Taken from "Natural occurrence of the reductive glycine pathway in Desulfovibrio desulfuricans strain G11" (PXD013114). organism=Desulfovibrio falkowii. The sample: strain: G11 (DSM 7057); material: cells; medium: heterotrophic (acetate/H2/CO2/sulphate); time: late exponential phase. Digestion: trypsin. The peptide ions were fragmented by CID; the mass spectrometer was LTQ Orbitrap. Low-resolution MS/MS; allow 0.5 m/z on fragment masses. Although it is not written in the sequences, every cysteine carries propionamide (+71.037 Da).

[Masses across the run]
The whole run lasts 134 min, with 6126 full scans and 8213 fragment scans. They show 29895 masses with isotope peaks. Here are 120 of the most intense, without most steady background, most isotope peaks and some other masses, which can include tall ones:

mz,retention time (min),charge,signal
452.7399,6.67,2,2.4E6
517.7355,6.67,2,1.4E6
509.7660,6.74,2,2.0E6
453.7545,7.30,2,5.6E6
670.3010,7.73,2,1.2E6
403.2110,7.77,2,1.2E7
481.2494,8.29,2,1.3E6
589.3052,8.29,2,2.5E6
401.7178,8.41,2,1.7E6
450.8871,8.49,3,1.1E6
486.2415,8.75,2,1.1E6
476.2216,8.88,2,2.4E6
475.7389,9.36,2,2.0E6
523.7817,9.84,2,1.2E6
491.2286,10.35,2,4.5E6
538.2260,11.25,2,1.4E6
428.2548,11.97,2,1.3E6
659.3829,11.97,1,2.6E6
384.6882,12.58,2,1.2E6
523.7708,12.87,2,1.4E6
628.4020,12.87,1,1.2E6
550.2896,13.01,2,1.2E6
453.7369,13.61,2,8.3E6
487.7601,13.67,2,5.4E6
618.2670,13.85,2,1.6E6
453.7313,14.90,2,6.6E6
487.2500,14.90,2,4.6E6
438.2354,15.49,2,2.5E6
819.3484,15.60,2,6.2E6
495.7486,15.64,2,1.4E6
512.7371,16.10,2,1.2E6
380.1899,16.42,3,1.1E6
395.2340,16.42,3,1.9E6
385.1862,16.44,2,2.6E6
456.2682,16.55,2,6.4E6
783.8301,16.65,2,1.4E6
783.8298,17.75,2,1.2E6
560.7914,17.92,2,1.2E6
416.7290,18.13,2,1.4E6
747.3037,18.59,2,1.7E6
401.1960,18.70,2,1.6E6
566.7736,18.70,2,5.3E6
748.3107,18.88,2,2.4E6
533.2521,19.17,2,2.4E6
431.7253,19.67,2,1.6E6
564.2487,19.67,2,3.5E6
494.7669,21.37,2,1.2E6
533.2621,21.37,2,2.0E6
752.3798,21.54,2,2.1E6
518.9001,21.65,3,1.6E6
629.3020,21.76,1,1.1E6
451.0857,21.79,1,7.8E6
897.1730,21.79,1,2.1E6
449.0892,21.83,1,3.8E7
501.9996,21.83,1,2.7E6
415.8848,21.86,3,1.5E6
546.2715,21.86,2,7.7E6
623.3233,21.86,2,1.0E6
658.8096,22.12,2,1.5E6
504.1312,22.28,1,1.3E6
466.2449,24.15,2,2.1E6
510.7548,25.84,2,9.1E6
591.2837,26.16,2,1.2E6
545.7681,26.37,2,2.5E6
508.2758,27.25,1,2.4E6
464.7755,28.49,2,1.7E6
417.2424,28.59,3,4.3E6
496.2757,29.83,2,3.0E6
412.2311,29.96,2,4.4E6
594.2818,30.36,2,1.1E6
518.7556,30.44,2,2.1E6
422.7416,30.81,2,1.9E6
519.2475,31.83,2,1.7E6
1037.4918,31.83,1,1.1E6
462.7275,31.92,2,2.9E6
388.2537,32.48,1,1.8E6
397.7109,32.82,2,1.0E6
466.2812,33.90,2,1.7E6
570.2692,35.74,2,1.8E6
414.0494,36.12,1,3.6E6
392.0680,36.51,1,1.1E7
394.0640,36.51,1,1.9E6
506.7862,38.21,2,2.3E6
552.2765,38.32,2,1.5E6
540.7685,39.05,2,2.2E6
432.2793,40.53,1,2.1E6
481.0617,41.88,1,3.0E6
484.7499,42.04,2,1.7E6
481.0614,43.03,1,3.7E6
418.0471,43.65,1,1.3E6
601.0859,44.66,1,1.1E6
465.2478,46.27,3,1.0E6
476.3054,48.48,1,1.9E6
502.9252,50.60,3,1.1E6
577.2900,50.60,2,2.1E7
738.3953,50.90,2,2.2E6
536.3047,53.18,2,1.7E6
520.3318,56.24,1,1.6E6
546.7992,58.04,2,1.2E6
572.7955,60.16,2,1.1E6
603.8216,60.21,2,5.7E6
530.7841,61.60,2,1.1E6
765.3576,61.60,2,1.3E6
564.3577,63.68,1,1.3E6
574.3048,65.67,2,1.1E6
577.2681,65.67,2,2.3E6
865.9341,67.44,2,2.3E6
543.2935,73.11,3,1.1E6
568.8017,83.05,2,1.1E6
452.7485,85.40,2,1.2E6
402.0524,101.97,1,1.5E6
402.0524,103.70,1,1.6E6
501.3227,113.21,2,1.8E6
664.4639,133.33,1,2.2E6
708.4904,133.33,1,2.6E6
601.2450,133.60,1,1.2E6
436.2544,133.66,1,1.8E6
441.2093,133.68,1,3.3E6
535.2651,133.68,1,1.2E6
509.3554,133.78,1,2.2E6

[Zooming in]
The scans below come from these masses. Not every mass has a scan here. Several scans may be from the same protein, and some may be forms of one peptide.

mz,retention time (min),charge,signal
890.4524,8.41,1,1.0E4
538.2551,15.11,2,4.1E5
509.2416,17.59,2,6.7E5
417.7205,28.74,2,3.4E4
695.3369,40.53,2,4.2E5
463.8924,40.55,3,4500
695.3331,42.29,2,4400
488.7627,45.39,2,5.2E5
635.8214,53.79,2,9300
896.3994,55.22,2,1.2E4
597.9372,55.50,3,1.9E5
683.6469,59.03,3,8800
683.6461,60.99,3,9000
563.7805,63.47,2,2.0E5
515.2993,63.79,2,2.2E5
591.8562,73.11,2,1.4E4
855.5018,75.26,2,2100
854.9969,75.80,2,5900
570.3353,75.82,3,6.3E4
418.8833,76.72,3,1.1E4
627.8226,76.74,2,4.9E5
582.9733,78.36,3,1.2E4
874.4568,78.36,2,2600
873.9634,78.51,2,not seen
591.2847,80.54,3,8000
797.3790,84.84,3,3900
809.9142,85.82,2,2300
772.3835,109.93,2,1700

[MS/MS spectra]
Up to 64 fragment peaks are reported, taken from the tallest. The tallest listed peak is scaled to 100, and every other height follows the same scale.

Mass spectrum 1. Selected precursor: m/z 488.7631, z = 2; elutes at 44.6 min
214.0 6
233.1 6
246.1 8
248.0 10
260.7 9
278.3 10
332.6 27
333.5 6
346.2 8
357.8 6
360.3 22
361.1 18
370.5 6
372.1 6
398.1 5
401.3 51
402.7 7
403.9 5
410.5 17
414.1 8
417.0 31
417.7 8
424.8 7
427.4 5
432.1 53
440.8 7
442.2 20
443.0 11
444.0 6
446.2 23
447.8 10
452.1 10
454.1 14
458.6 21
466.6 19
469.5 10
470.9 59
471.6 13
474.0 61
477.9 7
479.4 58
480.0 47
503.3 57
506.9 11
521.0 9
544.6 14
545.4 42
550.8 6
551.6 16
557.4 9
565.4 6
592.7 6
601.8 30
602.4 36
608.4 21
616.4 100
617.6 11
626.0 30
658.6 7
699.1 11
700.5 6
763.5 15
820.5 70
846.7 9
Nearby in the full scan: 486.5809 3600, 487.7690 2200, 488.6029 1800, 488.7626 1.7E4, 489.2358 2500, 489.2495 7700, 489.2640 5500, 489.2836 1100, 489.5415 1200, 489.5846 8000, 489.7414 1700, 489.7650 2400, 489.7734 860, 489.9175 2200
Putative peptide: GVGFLAGNGGK [very strong, 99%]
Peak identities: 432.1: y5, 503.3: y6, 616.4: y7, 763.5: y8, 820.5: y9, 545.4: b6, 602.4: b7, 480.0: prec-H2O++, 617.6: y7 13C

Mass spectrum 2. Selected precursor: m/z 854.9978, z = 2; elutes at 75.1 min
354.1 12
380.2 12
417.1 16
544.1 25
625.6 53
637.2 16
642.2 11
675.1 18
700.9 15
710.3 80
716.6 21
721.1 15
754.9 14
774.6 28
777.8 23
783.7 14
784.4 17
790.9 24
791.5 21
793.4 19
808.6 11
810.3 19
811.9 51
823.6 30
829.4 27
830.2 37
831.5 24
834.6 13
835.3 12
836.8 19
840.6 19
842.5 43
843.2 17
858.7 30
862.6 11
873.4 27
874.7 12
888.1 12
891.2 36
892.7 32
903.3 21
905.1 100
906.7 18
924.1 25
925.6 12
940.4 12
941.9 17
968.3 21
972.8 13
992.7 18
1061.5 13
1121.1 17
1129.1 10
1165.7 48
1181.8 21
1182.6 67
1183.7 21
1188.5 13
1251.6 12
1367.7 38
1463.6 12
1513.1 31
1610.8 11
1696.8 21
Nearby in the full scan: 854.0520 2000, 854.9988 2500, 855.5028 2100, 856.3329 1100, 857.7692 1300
Putative peptide: NIGGGKPLIVTDQGIVK [strong, 90%]
Peak identities: 544.1: y5, 1182.6: y11, 1367.7: y13, 1165.7: b12, 1463.6: b15, 642.2: y6-NH3, 1183.7: y11 13C

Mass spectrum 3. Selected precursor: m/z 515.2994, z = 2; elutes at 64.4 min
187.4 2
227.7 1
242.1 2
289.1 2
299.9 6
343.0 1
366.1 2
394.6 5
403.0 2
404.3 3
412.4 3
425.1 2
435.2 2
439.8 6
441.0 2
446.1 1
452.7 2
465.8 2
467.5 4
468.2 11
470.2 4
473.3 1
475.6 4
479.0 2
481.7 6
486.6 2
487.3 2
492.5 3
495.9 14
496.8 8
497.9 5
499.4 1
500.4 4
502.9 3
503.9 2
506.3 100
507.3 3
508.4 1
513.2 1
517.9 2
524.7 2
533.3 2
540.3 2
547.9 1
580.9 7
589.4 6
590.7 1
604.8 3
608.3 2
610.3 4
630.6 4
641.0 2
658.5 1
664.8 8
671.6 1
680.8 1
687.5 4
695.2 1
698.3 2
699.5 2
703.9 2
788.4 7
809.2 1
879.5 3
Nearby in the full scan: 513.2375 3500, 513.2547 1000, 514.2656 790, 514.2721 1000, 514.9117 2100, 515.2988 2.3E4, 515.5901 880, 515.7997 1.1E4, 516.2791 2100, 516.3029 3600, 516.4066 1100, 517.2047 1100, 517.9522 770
Putative peptide: QITGILDAAK [strong, 95%]
Peak identities: 289.1: y3, 404.3: y4, 687.5: y7, 500.4: y5-NH3, 506.3: prec-H2O++

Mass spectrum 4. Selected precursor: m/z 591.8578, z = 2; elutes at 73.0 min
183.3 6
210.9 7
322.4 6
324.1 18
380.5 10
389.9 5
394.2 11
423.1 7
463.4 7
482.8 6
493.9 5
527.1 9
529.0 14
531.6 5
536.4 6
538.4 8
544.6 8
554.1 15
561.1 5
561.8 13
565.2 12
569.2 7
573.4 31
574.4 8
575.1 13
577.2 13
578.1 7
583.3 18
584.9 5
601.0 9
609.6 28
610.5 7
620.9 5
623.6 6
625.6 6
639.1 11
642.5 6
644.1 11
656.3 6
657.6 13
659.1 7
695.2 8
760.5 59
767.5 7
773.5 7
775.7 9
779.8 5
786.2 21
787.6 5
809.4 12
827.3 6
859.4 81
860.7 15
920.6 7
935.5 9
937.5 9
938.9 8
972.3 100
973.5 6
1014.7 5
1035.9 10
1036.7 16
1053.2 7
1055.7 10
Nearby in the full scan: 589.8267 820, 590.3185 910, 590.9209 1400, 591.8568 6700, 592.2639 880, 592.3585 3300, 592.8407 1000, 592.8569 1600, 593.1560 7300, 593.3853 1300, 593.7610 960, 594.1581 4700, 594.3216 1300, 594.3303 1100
Putative peptide: PLIVTDQGIVK [very strong, 99%]
Peak identities: 760.5: y7, 380.5: y7++, 859.4: y8, 972.3: y9, 210.9: b2, 324.1: b3, 423.1: b4, 639.1: b6, 767.5: b7, 937.5: b9, 1036.7: b10, 920.6: b9-NH3

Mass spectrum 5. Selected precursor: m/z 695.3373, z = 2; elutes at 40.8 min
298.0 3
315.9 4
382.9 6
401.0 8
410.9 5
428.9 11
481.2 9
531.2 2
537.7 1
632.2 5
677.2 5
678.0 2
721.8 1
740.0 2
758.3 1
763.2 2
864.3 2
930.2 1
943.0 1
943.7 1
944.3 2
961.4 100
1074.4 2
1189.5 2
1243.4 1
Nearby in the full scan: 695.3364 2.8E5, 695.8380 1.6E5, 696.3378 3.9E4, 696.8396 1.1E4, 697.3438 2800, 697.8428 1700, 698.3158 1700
Putative peptide: EADIPTMTANAQK [very strong, 99%]
Peak identities: 531.2: y5, 632.2: y6, 763.2: y7, 864.3: y8, 961.4: y9, 481.2: y9++, 315.9: b3, 428.9: b4, 298.0: b3-H2O, 410.9: b4-H2O, 401.0: a4

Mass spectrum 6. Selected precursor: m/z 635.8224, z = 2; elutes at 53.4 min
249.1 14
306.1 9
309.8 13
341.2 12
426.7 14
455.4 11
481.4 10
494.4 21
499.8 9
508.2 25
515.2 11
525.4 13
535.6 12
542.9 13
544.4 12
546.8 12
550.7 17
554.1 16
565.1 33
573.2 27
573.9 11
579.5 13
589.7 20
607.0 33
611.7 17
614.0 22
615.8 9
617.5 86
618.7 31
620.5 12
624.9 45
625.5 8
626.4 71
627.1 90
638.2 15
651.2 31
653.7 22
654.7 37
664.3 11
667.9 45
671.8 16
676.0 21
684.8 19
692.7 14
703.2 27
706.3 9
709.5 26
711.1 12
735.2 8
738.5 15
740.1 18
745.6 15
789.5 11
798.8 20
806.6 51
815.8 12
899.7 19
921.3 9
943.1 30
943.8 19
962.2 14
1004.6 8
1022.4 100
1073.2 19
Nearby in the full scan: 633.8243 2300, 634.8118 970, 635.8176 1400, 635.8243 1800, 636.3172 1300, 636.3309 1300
Putative peptide: TM[Oxidation]TDAAVAAIYK [very strong, 99%]
Peak identities: 565.1: y5, 664.3: y6, 735.2: y7, 806.6: y8, 921.3: y9, 1022.4: y10, 249.1: b2, 607.0: b6, 706.3: b7, 508.2: a5, 627.1: prec-H2O++

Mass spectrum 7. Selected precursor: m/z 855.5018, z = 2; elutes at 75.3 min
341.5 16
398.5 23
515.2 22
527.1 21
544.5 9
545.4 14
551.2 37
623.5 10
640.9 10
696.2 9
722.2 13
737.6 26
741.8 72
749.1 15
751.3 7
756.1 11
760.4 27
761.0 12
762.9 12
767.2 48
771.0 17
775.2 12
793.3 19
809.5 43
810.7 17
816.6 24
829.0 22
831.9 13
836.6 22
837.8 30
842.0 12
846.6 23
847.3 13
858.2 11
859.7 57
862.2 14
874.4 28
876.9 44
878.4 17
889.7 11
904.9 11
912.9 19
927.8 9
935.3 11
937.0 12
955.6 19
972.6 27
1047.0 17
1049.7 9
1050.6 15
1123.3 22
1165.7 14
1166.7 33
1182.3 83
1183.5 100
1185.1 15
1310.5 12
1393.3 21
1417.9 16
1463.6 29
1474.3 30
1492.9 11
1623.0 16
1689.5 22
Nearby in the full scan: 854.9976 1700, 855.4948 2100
Putative peptide: NIGGGKPLIVTDQGIVK at M+1 [very strong, 99%]
Peak identities: 544.5: y5, 760.4: y7, 859.7: y8, 972.6: y9, 741.8: y15++, 527.1: b6, 1050.6: b11, 1165.7: b12, 955.6: y9-NH3

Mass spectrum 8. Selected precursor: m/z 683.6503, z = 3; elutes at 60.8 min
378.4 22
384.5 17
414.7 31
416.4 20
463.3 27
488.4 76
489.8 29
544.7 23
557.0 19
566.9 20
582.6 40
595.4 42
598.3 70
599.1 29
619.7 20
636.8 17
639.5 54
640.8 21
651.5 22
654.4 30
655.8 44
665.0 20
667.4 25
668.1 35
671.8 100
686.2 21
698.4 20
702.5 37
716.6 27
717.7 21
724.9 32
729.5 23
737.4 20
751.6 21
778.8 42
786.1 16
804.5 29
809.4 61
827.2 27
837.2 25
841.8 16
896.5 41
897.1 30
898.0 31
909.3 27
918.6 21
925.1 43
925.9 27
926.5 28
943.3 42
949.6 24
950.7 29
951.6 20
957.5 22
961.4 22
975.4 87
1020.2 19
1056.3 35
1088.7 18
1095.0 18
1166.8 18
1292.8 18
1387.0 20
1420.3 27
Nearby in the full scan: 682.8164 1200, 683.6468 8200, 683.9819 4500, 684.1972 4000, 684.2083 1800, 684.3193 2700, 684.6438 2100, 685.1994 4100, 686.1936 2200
Putative peptide: EKCDSLITLGGGSSHDCGK [very strong, 99%]
Peak identities: 378.4: y3, 804.5: y7, 975.4: y10, 488.4: y10++, 544.7: y11++, 595.4: y12++, 809.4: y16++, 896.5: y17++, 598.3: y17+++, 961.4: b8, 778.8: b15++

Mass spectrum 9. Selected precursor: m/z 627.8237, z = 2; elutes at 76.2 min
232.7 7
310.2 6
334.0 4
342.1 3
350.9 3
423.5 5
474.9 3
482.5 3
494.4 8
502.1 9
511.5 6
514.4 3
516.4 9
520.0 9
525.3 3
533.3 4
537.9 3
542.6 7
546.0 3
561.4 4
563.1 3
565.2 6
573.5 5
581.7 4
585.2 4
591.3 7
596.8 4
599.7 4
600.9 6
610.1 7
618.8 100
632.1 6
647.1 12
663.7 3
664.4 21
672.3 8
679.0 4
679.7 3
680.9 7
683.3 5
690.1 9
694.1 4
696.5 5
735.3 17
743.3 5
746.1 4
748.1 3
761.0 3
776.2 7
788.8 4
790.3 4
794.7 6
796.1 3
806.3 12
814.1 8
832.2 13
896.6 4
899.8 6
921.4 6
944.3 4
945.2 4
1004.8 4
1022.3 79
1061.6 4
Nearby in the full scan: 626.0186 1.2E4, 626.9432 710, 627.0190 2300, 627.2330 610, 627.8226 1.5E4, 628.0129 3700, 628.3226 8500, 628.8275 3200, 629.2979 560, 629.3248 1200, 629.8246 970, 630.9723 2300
Compared with scan 6, this peptide measures about 16.00 Da lighter. Shared peaks include that scan's y5, y6, y7, y8, y9 and y10. Shifted by that mass: scan 6's b7 to 690.1.
Putative peptide: TMTDAAVAAIYK [very strong, 99%]
Peak identities: 310.2: y2, 565.2: y5, 664.4: y6, 735.3: y7, 806.3: y8, 921.4: y9, 1022.3: y10, 334.0: b3, 520.0: b5, 690.1: b7, 832.2: b9, 647.1: y6-NH3, 502.1: b5-H2O, 672.3: b7-H2O, 743.3: b8-H2O, 618.8: prec-H2O++

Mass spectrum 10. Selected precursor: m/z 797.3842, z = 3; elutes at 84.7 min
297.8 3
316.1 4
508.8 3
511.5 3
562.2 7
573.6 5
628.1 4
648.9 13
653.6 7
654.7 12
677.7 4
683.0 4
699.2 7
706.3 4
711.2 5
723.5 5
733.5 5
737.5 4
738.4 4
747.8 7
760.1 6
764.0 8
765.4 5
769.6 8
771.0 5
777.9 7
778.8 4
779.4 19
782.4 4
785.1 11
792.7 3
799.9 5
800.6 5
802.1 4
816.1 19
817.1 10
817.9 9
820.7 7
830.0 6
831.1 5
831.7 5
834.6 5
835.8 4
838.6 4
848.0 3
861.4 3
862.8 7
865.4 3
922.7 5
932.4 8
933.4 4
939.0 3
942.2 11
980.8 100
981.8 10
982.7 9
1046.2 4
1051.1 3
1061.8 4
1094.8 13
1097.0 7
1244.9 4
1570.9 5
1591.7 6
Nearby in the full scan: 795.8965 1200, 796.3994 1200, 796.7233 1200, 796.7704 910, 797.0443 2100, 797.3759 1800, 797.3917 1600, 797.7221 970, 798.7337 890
Putative peptide: EADIPTMTANAQKDACGLTNPR at M+2 [strong, 90%]
Peak identities: 765.4: y14++, 816.1: y15++, 980.8: y18++, 1094.8: y20++, 316.1: b3, 779.4: b15++, 942.2: b18-H2O++

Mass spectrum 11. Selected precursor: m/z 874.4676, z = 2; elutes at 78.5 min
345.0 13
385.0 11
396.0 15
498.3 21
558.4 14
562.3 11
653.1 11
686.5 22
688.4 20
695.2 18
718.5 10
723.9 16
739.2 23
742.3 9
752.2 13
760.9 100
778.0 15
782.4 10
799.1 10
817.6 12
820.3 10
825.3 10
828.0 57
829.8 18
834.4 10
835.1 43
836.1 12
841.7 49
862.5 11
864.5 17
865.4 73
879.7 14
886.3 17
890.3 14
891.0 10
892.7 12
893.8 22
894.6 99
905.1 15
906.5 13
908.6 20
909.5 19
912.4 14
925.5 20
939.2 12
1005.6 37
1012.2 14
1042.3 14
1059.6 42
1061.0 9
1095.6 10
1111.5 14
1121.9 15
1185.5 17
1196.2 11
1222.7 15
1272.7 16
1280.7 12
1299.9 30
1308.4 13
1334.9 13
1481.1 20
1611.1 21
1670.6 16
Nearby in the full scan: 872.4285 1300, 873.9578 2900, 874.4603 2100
Putative peptide: LLGEITDGLSADEASKK at M+1 [moderate, 80%]
Peak identities: 562.3: y5, 835.1: y8, 1005.6: y10, 1334.9: y13, 760.9: y15++, 817.6: y16++, 742.3: b7, 912.4: b9, 1185.5: b12, 498.3: a5, 836.1: y8 13C

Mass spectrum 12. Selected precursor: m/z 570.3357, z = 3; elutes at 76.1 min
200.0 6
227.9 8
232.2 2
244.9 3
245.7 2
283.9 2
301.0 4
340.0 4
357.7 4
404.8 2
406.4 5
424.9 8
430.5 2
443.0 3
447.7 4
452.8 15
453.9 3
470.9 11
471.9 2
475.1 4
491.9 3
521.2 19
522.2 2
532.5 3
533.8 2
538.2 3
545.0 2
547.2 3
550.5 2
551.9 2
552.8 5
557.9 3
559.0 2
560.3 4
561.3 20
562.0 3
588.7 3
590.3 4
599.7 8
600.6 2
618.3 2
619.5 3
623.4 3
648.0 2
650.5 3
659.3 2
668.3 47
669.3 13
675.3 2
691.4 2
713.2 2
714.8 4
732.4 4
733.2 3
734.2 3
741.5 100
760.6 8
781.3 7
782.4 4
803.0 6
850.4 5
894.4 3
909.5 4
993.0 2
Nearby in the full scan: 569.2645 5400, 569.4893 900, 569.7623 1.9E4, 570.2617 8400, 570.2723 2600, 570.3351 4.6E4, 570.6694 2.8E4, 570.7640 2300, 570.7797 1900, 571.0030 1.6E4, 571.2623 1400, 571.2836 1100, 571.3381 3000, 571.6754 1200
Putative peptide: NIGGGKPLIVTDQGIVK [strong, 90%]
Peak identities: 741.5: y15++, 850.4: b9, 475.1: b10++

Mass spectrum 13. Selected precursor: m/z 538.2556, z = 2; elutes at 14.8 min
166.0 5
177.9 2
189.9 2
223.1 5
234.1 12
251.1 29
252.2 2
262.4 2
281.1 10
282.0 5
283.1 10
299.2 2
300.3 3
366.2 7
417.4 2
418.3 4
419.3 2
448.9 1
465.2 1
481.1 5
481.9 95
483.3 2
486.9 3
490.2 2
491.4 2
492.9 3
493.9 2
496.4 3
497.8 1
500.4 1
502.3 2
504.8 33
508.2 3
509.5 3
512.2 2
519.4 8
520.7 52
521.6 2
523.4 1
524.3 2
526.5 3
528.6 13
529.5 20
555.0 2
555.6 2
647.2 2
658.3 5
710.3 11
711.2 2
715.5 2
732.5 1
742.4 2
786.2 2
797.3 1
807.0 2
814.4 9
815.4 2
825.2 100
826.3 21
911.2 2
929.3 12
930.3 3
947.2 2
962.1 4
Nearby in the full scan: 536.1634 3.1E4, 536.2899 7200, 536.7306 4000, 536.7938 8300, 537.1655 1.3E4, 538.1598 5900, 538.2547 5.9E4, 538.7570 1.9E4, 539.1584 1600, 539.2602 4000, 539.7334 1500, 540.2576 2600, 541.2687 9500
Putative peptide: IHDYEGVDK [very strong, 99%]
Peak identities: 418.3: y4, 710.3: y6, 825.2: y7, 481.9: y8++, 251.1: b2, 366.2: b3, 658.3: b5, 814.4: b7, 929.3: b8, 234.1: b2-NH3, 223.1: a2, 529.5: prec-H2O++, 711.2: y6 13C, 815.4: b7 13C, 826.3: y7 13C, 930.3: b8 13C

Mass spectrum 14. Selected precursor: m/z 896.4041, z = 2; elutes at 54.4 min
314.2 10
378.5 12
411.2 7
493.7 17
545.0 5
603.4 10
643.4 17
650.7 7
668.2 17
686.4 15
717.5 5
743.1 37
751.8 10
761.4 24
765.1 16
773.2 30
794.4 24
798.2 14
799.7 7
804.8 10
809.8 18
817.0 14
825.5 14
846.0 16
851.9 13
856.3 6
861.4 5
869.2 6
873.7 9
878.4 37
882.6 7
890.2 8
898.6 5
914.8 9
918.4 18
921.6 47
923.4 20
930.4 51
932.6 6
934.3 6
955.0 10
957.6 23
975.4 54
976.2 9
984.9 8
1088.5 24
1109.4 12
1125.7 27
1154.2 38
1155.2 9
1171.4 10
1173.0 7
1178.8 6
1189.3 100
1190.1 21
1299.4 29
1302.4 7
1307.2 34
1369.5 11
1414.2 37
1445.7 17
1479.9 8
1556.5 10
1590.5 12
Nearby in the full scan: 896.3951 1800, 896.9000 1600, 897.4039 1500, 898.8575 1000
Putative peptide: CDSLITLGGGSSHDCGK [very strong, 99%]
Peak identities: 861.4: y8, 918.4: y9, 975.4: y10, 1088.5: y11, 545.0: y11++, 1189.3: y12, 1302.4: y13, 751.8: y15++, 603.4: b5, 1299.4: b13, 1171.4: y12-H2O, 686.4: b6-H2O, 856.3: b8-H2O

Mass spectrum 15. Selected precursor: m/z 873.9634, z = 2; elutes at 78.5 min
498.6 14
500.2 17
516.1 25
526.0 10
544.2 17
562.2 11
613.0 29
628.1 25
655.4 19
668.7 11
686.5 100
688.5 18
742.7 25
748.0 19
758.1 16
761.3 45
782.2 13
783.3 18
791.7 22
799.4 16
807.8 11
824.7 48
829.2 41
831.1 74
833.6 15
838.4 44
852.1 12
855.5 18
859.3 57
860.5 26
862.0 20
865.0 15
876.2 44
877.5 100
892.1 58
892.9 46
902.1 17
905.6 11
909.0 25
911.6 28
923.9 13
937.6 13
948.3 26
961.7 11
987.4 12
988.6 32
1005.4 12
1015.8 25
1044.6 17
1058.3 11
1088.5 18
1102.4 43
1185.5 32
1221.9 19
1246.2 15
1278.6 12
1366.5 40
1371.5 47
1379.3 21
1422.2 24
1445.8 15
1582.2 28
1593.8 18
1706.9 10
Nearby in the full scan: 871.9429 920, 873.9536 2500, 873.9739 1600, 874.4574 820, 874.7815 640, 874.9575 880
Putative peptide: LLGEITDGLSADEASKK [strong, 90%]
Peak identities: 562.2: y5, 948.3: y9, 1005.4: y10, 761.3: y15++, 799.4: b8, 1185.5: b12, 544.2: y5-H2O, 987.4: y10-H2O, 865.0: prec-H2O++

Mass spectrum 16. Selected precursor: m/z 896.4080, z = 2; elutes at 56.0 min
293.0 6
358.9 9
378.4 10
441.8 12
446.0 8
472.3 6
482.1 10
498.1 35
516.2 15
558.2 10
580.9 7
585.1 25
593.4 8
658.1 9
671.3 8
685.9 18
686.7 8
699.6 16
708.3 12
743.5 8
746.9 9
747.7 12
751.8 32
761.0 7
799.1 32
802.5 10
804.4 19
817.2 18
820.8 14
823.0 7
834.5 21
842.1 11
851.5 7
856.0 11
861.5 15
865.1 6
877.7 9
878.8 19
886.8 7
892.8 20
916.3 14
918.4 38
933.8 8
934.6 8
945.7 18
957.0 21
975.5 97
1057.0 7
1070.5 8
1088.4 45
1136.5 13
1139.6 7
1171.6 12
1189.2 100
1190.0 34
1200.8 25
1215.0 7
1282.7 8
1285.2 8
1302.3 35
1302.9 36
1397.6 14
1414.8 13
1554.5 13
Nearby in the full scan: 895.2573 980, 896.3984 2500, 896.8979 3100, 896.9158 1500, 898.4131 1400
The same precursor as scan 14, but 2 min later. Shared peaks include that scan's y8, y9, y10, y11, y12 and y15++.
Putative peptide: CDSLITLGGGSSHDCGK [very strong, 99%]
Peak identities: 378.4: y3, 804.4: y7, 861.5: y8, 918.4: y9, 975.5: y10, 1088.4: y11, 1189.2: y12, 1302.9: y13, 751.8: y15++, 1414.8: b14, 1070.5: y11-H2O, 1171.6: y12-H2O, 472.3: b4-H2O, 708.3: y14++ or b14++

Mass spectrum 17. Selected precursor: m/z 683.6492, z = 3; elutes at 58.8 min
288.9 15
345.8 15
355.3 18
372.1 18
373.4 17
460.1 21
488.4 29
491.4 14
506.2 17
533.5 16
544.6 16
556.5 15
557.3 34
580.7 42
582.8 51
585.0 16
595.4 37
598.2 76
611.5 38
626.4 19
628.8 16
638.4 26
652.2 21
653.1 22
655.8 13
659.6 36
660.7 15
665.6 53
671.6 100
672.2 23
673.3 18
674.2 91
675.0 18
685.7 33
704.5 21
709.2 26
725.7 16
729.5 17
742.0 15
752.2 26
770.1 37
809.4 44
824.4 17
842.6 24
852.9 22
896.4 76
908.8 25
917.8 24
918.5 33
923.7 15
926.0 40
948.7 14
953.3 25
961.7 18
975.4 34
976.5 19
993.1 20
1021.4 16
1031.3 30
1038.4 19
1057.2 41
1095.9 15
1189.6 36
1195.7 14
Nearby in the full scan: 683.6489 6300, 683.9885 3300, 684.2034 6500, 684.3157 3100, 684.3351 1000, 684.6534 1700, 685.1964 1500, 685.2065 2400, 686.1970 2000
The same precursor as scan 8, but 2 min earlier. Recurring here: that scan's y10, y10++, y12++, y16++, y17++ and y17+++.
Putative peptide: EKCDSLITLGGGSSHDCGK [very strong, 99%]
Peak identities: 918.5: y9, 460.1: y9++, 975.4: y10, 488.4: y10++, 1189.6: y12, 595.4: y12++, 652.2: y13++, 752.2: y15++, 809.4: y16++, 896.4: y17++, 598.2: y17+++, 923.7: b17++, 770.1: b15-H2O++, 976.5: y10 13C

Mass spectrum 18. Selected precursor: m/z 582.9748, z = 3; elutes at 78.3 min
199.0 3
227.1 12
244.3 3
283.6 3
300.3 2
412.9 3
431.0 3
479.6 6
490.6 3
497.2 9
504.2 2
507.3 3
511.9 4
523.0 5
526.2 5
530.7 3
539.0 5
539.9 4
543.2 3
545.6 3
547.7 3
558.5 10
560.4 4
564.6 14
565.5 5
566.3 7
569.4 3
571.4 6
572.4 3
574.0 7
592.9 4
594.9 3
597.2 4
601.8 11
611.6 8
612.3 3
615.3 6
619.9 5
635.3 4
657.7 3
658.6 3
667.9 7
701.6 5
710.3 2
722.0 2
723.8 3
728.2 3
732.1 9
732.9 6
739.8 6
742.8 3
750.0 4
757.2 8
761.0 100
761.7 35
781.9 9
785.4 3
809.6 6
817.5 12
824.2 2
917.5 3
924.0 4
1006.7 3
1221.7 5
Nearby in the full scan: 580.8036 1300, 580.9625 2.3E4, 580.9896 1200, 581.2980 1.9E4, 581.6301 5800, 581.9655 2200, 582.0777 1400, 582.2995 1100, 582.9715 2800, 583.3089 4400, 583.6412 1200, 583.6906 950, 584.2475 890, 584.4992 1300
Putative peptide: LLGEITDGLSADEASKK [strong, 90%]
Peak identities: 1221.7: y12, 667.9: y13++, 732.1: y14++, 761.0: y15++, 817.5: y16++, 227.1: b2, 526.2: b5

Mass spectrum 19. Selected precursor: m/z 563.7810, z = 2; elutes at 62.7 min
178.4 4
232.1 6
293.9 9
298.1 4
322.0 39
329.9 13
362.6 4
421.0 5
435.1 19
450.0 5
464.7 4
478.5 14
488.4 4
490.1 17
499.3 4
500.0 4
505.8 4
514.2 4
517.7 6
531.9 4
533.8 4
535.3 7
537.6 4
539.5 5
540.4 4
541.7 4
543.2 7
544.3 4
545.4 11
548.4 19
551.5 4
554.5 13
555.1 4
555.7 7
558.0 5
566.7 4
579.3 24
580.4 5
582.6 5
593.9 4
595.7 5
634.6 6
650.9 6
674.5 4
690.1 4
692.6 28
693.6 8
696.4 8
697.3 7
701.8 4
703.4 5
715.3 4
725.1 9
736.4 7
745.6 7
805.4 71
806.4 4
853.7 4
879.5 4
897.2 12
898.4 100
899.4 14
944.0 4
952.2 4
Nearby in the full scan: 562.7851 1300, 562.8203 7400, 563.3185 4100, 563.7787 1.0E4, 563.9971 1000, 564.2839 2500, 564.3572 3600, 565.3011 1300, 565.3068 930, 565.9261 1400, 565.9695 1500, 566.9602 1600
Putative peptide: FCIITDTSR [very strong, 99%]
Peak identities: 478.5: y4, 579.3: y5, 692.6: y6, 805.4: y7, 490.1: y8++, 322.0: b2, 435.1: b3, 548.4: b4, 580.4: y5 13C, 693.6: y6 13C, 806.4: y7 13C

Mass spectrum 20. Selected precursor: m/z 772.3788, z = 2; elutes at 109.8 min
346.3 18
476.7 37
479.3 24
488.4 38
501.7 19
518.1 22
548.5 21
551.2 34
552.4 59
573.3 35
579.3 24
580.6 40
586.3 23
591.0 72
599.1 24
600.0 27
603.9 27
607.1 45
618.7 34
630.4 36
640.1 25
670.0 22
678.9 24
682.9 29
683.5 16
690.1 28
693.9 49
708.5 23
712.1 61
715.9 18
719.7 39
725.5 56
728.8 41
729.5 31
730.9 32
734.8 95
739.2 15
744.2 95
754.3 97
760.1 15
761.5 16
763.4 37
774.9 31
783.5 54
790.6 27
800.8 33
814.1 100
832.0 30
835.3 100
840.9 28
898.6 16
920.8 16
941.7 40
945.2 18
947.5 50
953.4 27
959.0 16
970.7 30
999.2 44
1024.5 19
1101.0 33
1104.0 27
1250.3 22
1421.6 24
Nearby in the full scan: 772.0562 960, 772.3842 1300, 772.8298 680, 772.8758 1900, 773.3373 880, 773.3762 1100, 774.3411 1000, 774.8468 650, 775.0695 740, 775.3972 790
Against scan 9, this peptide measures about 289.11 Da heavier. Shared peaks include that scan's b7 and b9. Shifted by that mass: that scan's y2 to 599.1 (y5 here), y6 to 953.4 (y9 here), y7 to 1024.5 (y10 here).
Putative peptide: TMTDAAVAAIYKAAM[Oxidation] [very strong, 99%]
Peak identities: 599.1: y5, 712.1: y6, 783.5: y7, 953.4: y9, 1024.5: y10, 591.0: b6, 690.1: b7, 832.0: b9, 945.2: b10, 618.7: b12++, 814.1: b9-H2O, 763.4: prec-H2O++

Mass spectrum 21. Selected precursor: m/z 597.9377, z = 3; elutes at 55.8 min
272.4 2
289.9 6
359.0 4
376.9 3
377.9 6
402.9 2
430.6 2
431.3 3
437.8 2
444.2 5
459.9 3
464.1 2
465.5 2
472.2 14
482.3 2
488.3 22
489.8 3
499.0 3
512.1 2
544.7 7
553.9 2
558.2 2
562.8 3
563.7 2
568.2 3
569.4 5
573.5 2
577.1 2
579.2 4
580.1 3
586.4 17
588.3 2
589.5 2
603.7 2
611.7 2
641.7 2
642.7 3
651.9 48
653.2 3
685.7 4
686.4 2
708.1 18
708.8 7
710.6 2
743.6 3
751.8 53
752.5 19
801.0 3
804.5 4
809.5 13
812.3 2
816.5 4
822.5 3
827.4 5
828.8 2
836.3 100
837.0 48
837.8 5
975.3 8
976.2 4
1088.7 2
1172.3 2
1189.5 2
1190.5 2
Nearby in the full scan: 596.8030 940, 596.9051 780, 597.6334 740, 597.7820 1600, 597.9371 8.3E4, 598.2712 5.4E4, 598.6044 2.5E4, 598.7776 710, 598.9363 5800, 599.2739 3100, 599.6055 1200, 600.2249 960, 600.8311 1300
Same neutral mass as scan 14, in a different charge state. The peaks in common include scan 14's y10, y11++, y12 and y15++.
Putative peptide: CDSLITLGGGSSHDCGK [very strong, 99%]
Peak identities: 431.3: y8++, 975.3: y10, 488.3: y10++, 544.7: y11++, 1189.5: y12, 651.9: y13++, 751.8: y15++, 809.5: y16++, 289.9: b2, 376.9: b3, 437.8: b8++, 586.4: y12-H2O++, 708.1: y14++ or b14++, 976.2: y10 13C, 1190.5: y12 13C

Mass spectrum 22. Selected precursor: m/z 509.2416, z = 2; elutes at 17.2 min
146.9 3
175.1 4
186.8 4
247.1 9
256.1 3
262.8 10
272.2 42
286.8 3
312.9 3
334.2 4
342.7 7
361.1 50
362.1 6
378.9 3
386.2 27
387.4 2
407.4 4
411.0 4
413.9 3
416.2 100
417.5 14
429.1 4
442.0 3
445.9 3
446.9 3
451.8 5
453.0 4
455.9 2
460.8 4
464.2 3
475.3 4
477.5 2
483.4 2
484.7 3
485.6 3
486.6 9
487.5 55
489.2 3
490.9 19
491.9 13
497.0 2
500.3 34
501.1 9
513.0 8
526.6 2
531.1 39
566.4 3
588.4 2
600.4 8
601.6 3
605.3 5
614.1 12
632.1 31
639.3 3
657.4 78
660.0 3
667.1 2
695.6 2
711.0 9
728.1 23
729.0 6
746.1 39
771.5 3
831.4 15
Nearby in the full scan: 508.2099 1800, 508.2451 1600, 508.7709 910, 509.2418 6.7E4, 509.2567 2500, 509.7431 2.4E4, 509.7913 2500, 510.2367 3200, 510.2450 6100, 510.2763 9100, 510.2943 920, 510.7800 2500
Putative peptide: DACGLTNPR [very strong, 99%]
Peak identities: 175.1: y1, 272.2: y2, 386.2: y3, 487.5: y4, 600.4: y5, 657.4: y6, 831.4: y7, 416.2: y7++, 361.1: b3, 531.1: b5, 632.1: b6, 746.1: b7, 639.3: y6-H2O, 614.1: b6-H2O, 728.1: b7-H2O, 500.3: prec-H2O++, 362.1: b3 13C, 387.4: y3 13C, 601.6: y5 13C, 729.0: b7-H2O 13C

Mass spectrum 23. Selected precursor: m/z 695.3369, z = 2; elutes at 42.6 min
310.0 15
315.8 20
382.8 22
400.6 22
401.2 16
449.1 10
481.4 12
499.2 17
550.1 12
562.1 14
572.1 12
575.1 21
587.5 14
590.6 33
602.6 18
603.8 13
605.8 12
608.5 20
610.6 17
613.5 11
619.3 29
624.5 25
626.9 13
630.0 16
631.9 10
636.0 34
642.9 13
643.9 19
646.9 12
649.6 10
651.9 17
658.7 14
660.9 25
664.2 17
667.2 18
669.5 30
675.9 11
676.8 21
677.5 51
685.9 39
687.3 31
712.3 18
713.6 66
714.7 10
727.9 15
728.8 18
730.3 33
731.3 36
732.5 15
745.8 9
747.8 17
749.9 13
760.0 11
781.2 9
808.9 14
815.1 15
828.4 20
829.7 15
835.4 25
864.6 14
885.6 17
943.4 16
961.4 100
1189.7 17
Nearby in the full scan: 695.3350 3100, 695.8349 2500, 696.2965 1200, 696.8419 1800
The same precursor as scan 5, but 2 min later. The peaks in common include scan 5's y8, y9 and y9++.
Putative peptide: EADIPTMTANAQK [very strong, 98%]
Peak identities: 864.6: y8, 961.4: y9, 481.4: y9++, 1189.7: y11, 943.4: y9-H2O, 401.2: a4, 685.9: prec-H2O++, 687.3: prec-NH3++

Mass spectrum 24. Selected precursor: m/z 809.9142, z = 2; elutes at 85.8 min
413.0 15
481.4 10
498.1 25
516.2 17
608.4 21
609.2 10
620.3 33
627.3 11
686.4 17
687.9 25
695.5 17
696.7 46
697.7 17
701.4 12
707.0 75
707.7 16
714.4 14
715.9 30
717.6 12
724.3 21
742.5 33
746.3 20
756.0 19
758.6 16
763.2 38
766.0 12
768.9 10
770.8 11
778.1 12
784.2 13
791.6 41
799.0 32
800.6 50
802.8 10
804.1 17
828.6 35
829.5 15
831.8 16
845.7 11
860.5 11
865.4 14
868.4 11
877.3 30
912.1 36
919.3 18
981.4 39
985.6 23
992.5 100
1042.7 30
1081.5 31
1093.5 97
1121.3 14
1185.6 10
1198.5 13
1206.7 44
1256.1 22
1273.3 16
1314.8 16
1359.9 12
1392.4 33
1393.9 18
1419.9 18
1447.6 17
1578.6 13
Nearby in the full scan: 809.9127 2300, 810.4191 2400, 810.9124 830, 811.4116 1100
Putative peptide: LLGEITDGLSADEASK [very strong, 99%]
Peak identities: 620.3: y6, 707.0: y7, 877.3: y9, 992.5: y10, 1093.5: y11, 1206.7: y12, 1392.4: y14, 696.7: y14++, 413.0: b4, 627.3: b6, 742.5: b7, 1185.6: b12, 724.3: b7-H2O, 981.4: b10-H2O, 498.1: a5, 714.4: a7, 800.6: prec-H2O++

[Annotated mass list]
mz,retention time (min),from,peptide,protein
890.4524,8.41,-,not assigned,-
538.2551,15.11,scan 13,IHDYEGVDK,Iron-containing alcohol dehydrogenase (A0ABQ0E565)
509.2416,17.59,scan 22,DACGLTNPR,Iron-containing alcohol dehydrogenase (A0ABQ0E565)
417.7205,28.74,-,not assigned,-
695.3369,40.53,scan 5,EADIPTMTANAQK,Iron-containing alcohol dehydrogenase (A0ABQ0E565)
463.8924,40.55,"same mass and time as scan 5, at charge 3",EADIPTMTANAQK,Iron-containing alcohol dehydrogenase (A0ABQ0E565)
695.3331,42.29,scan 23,EADIPTMTANAQK,Iron-containing alcohol dehydrogenase (A0ABQ0E565)
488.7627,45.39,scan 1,GVGFLAGNGGK,Iron-containing alcohol dehydrogenase (A0ABQ0E565)
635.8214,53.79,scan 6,TM[Oxidation]TDAAVAAIYK,Iron-containing alcohol dehydrogenase (A0ABQ0E565)
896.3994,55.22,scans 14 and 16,CDSLITLGGGSSHDCGK,Iron-containing alcohol dehydrogenase (A0ABQ0E565)
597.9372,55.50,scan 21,CDSLITLGGGSSHDCGK,Iron-containing alcohol dehydrogenase (A0ABQ0E565)
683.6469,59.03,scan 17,EKCDSLITLGGGSSHDCGK,Iron-containing alcohol dehydrogenase (A0ABQ0E565)
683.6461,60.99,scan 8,EKCDSLITLGGGSSHDCGK,Iron-containing alcohol dehydrogenase (A0ABQ0E565)
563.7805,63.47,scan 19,FCIITDTSR,Iron-containing alcohol dehydrogenase (A0ABQ0E565)
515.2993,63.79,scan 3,QITGILDAAK,Iron-containing alcohol dehydrogenase (A0ABQ0E565)
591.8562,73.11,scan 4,PLIVTDQGIVK,Iron-containing alcohol dehydrogenase (A0ABQ0E565)
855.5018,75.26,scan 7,NIGGGKPLIVTDQGIVK at M+1,Iron-containing alcohol dehydrogenase (A0ABQ0E565)
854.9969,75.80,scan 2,NIGGGKPLIVTDQGIVK,Iron-containing alcohol dehydrogenase (A0ABQ0E565)
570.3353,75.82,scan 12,NIGGGKPLIVTDQGIVK,Iron-containing alcohol dehydrogenase (A0ABQ0E565)
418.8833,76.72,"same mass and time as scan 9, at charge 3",TMTDAAVAAIYK,Iron-containing alcohol dehydrogenase (A0ABQ0E565)
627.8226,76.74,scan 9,TMTDAAVAAIYK,Iron-containing alcohol dehydrogenase (A0ABQ0E565)
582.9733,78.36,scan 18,LLGEITDGLSADEASKK,Iron-containing alcohol dehydrogenase (A0ABQ0E565)
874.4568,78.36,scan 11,LLGEITDGLSADEASKK at M+1 (uncertain),"Iron-containing alcohol dehydrogenase (A0ABQ0E565), if the peptide is right"
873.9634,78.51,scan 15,LLGEITDGLSADEASKK,Iron-containing alcohol dehydrogenase (A0ABQ0E565)
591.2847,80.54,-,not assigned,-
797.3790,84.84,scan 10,EADIPTMTANAQKDACGLTNPR at M+2,Iron-containing alcohol dehydrogenase (A0ABQ0E565)
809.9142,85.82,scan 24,LLGEITDGLSADEASK,Iron-containing alcohol dehydrogenase (A0ABQ0E565)
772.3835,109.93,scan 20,TMTDAAVAAIYKAAM[Oxidation],Iron-containing alcohol dehydrogenase (A0ABQ0E565)

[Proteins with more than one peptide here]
- Scans 1, 2, 3, 4, 5, 6, 7, 8, 9, 10, 12, 13, 14, 15, 16, 17, 18, 19, 20, 21, 22, 23 and 24: 15 peptides of Iron-containing alcohol dehydrogenase (Defa_02480, A0ABQ0E565). These scans cover residues 38-54, 60-69, 97-135, 159-167, 316-332 and 363-399 of its 399 residues. Scan 11 may belong here too.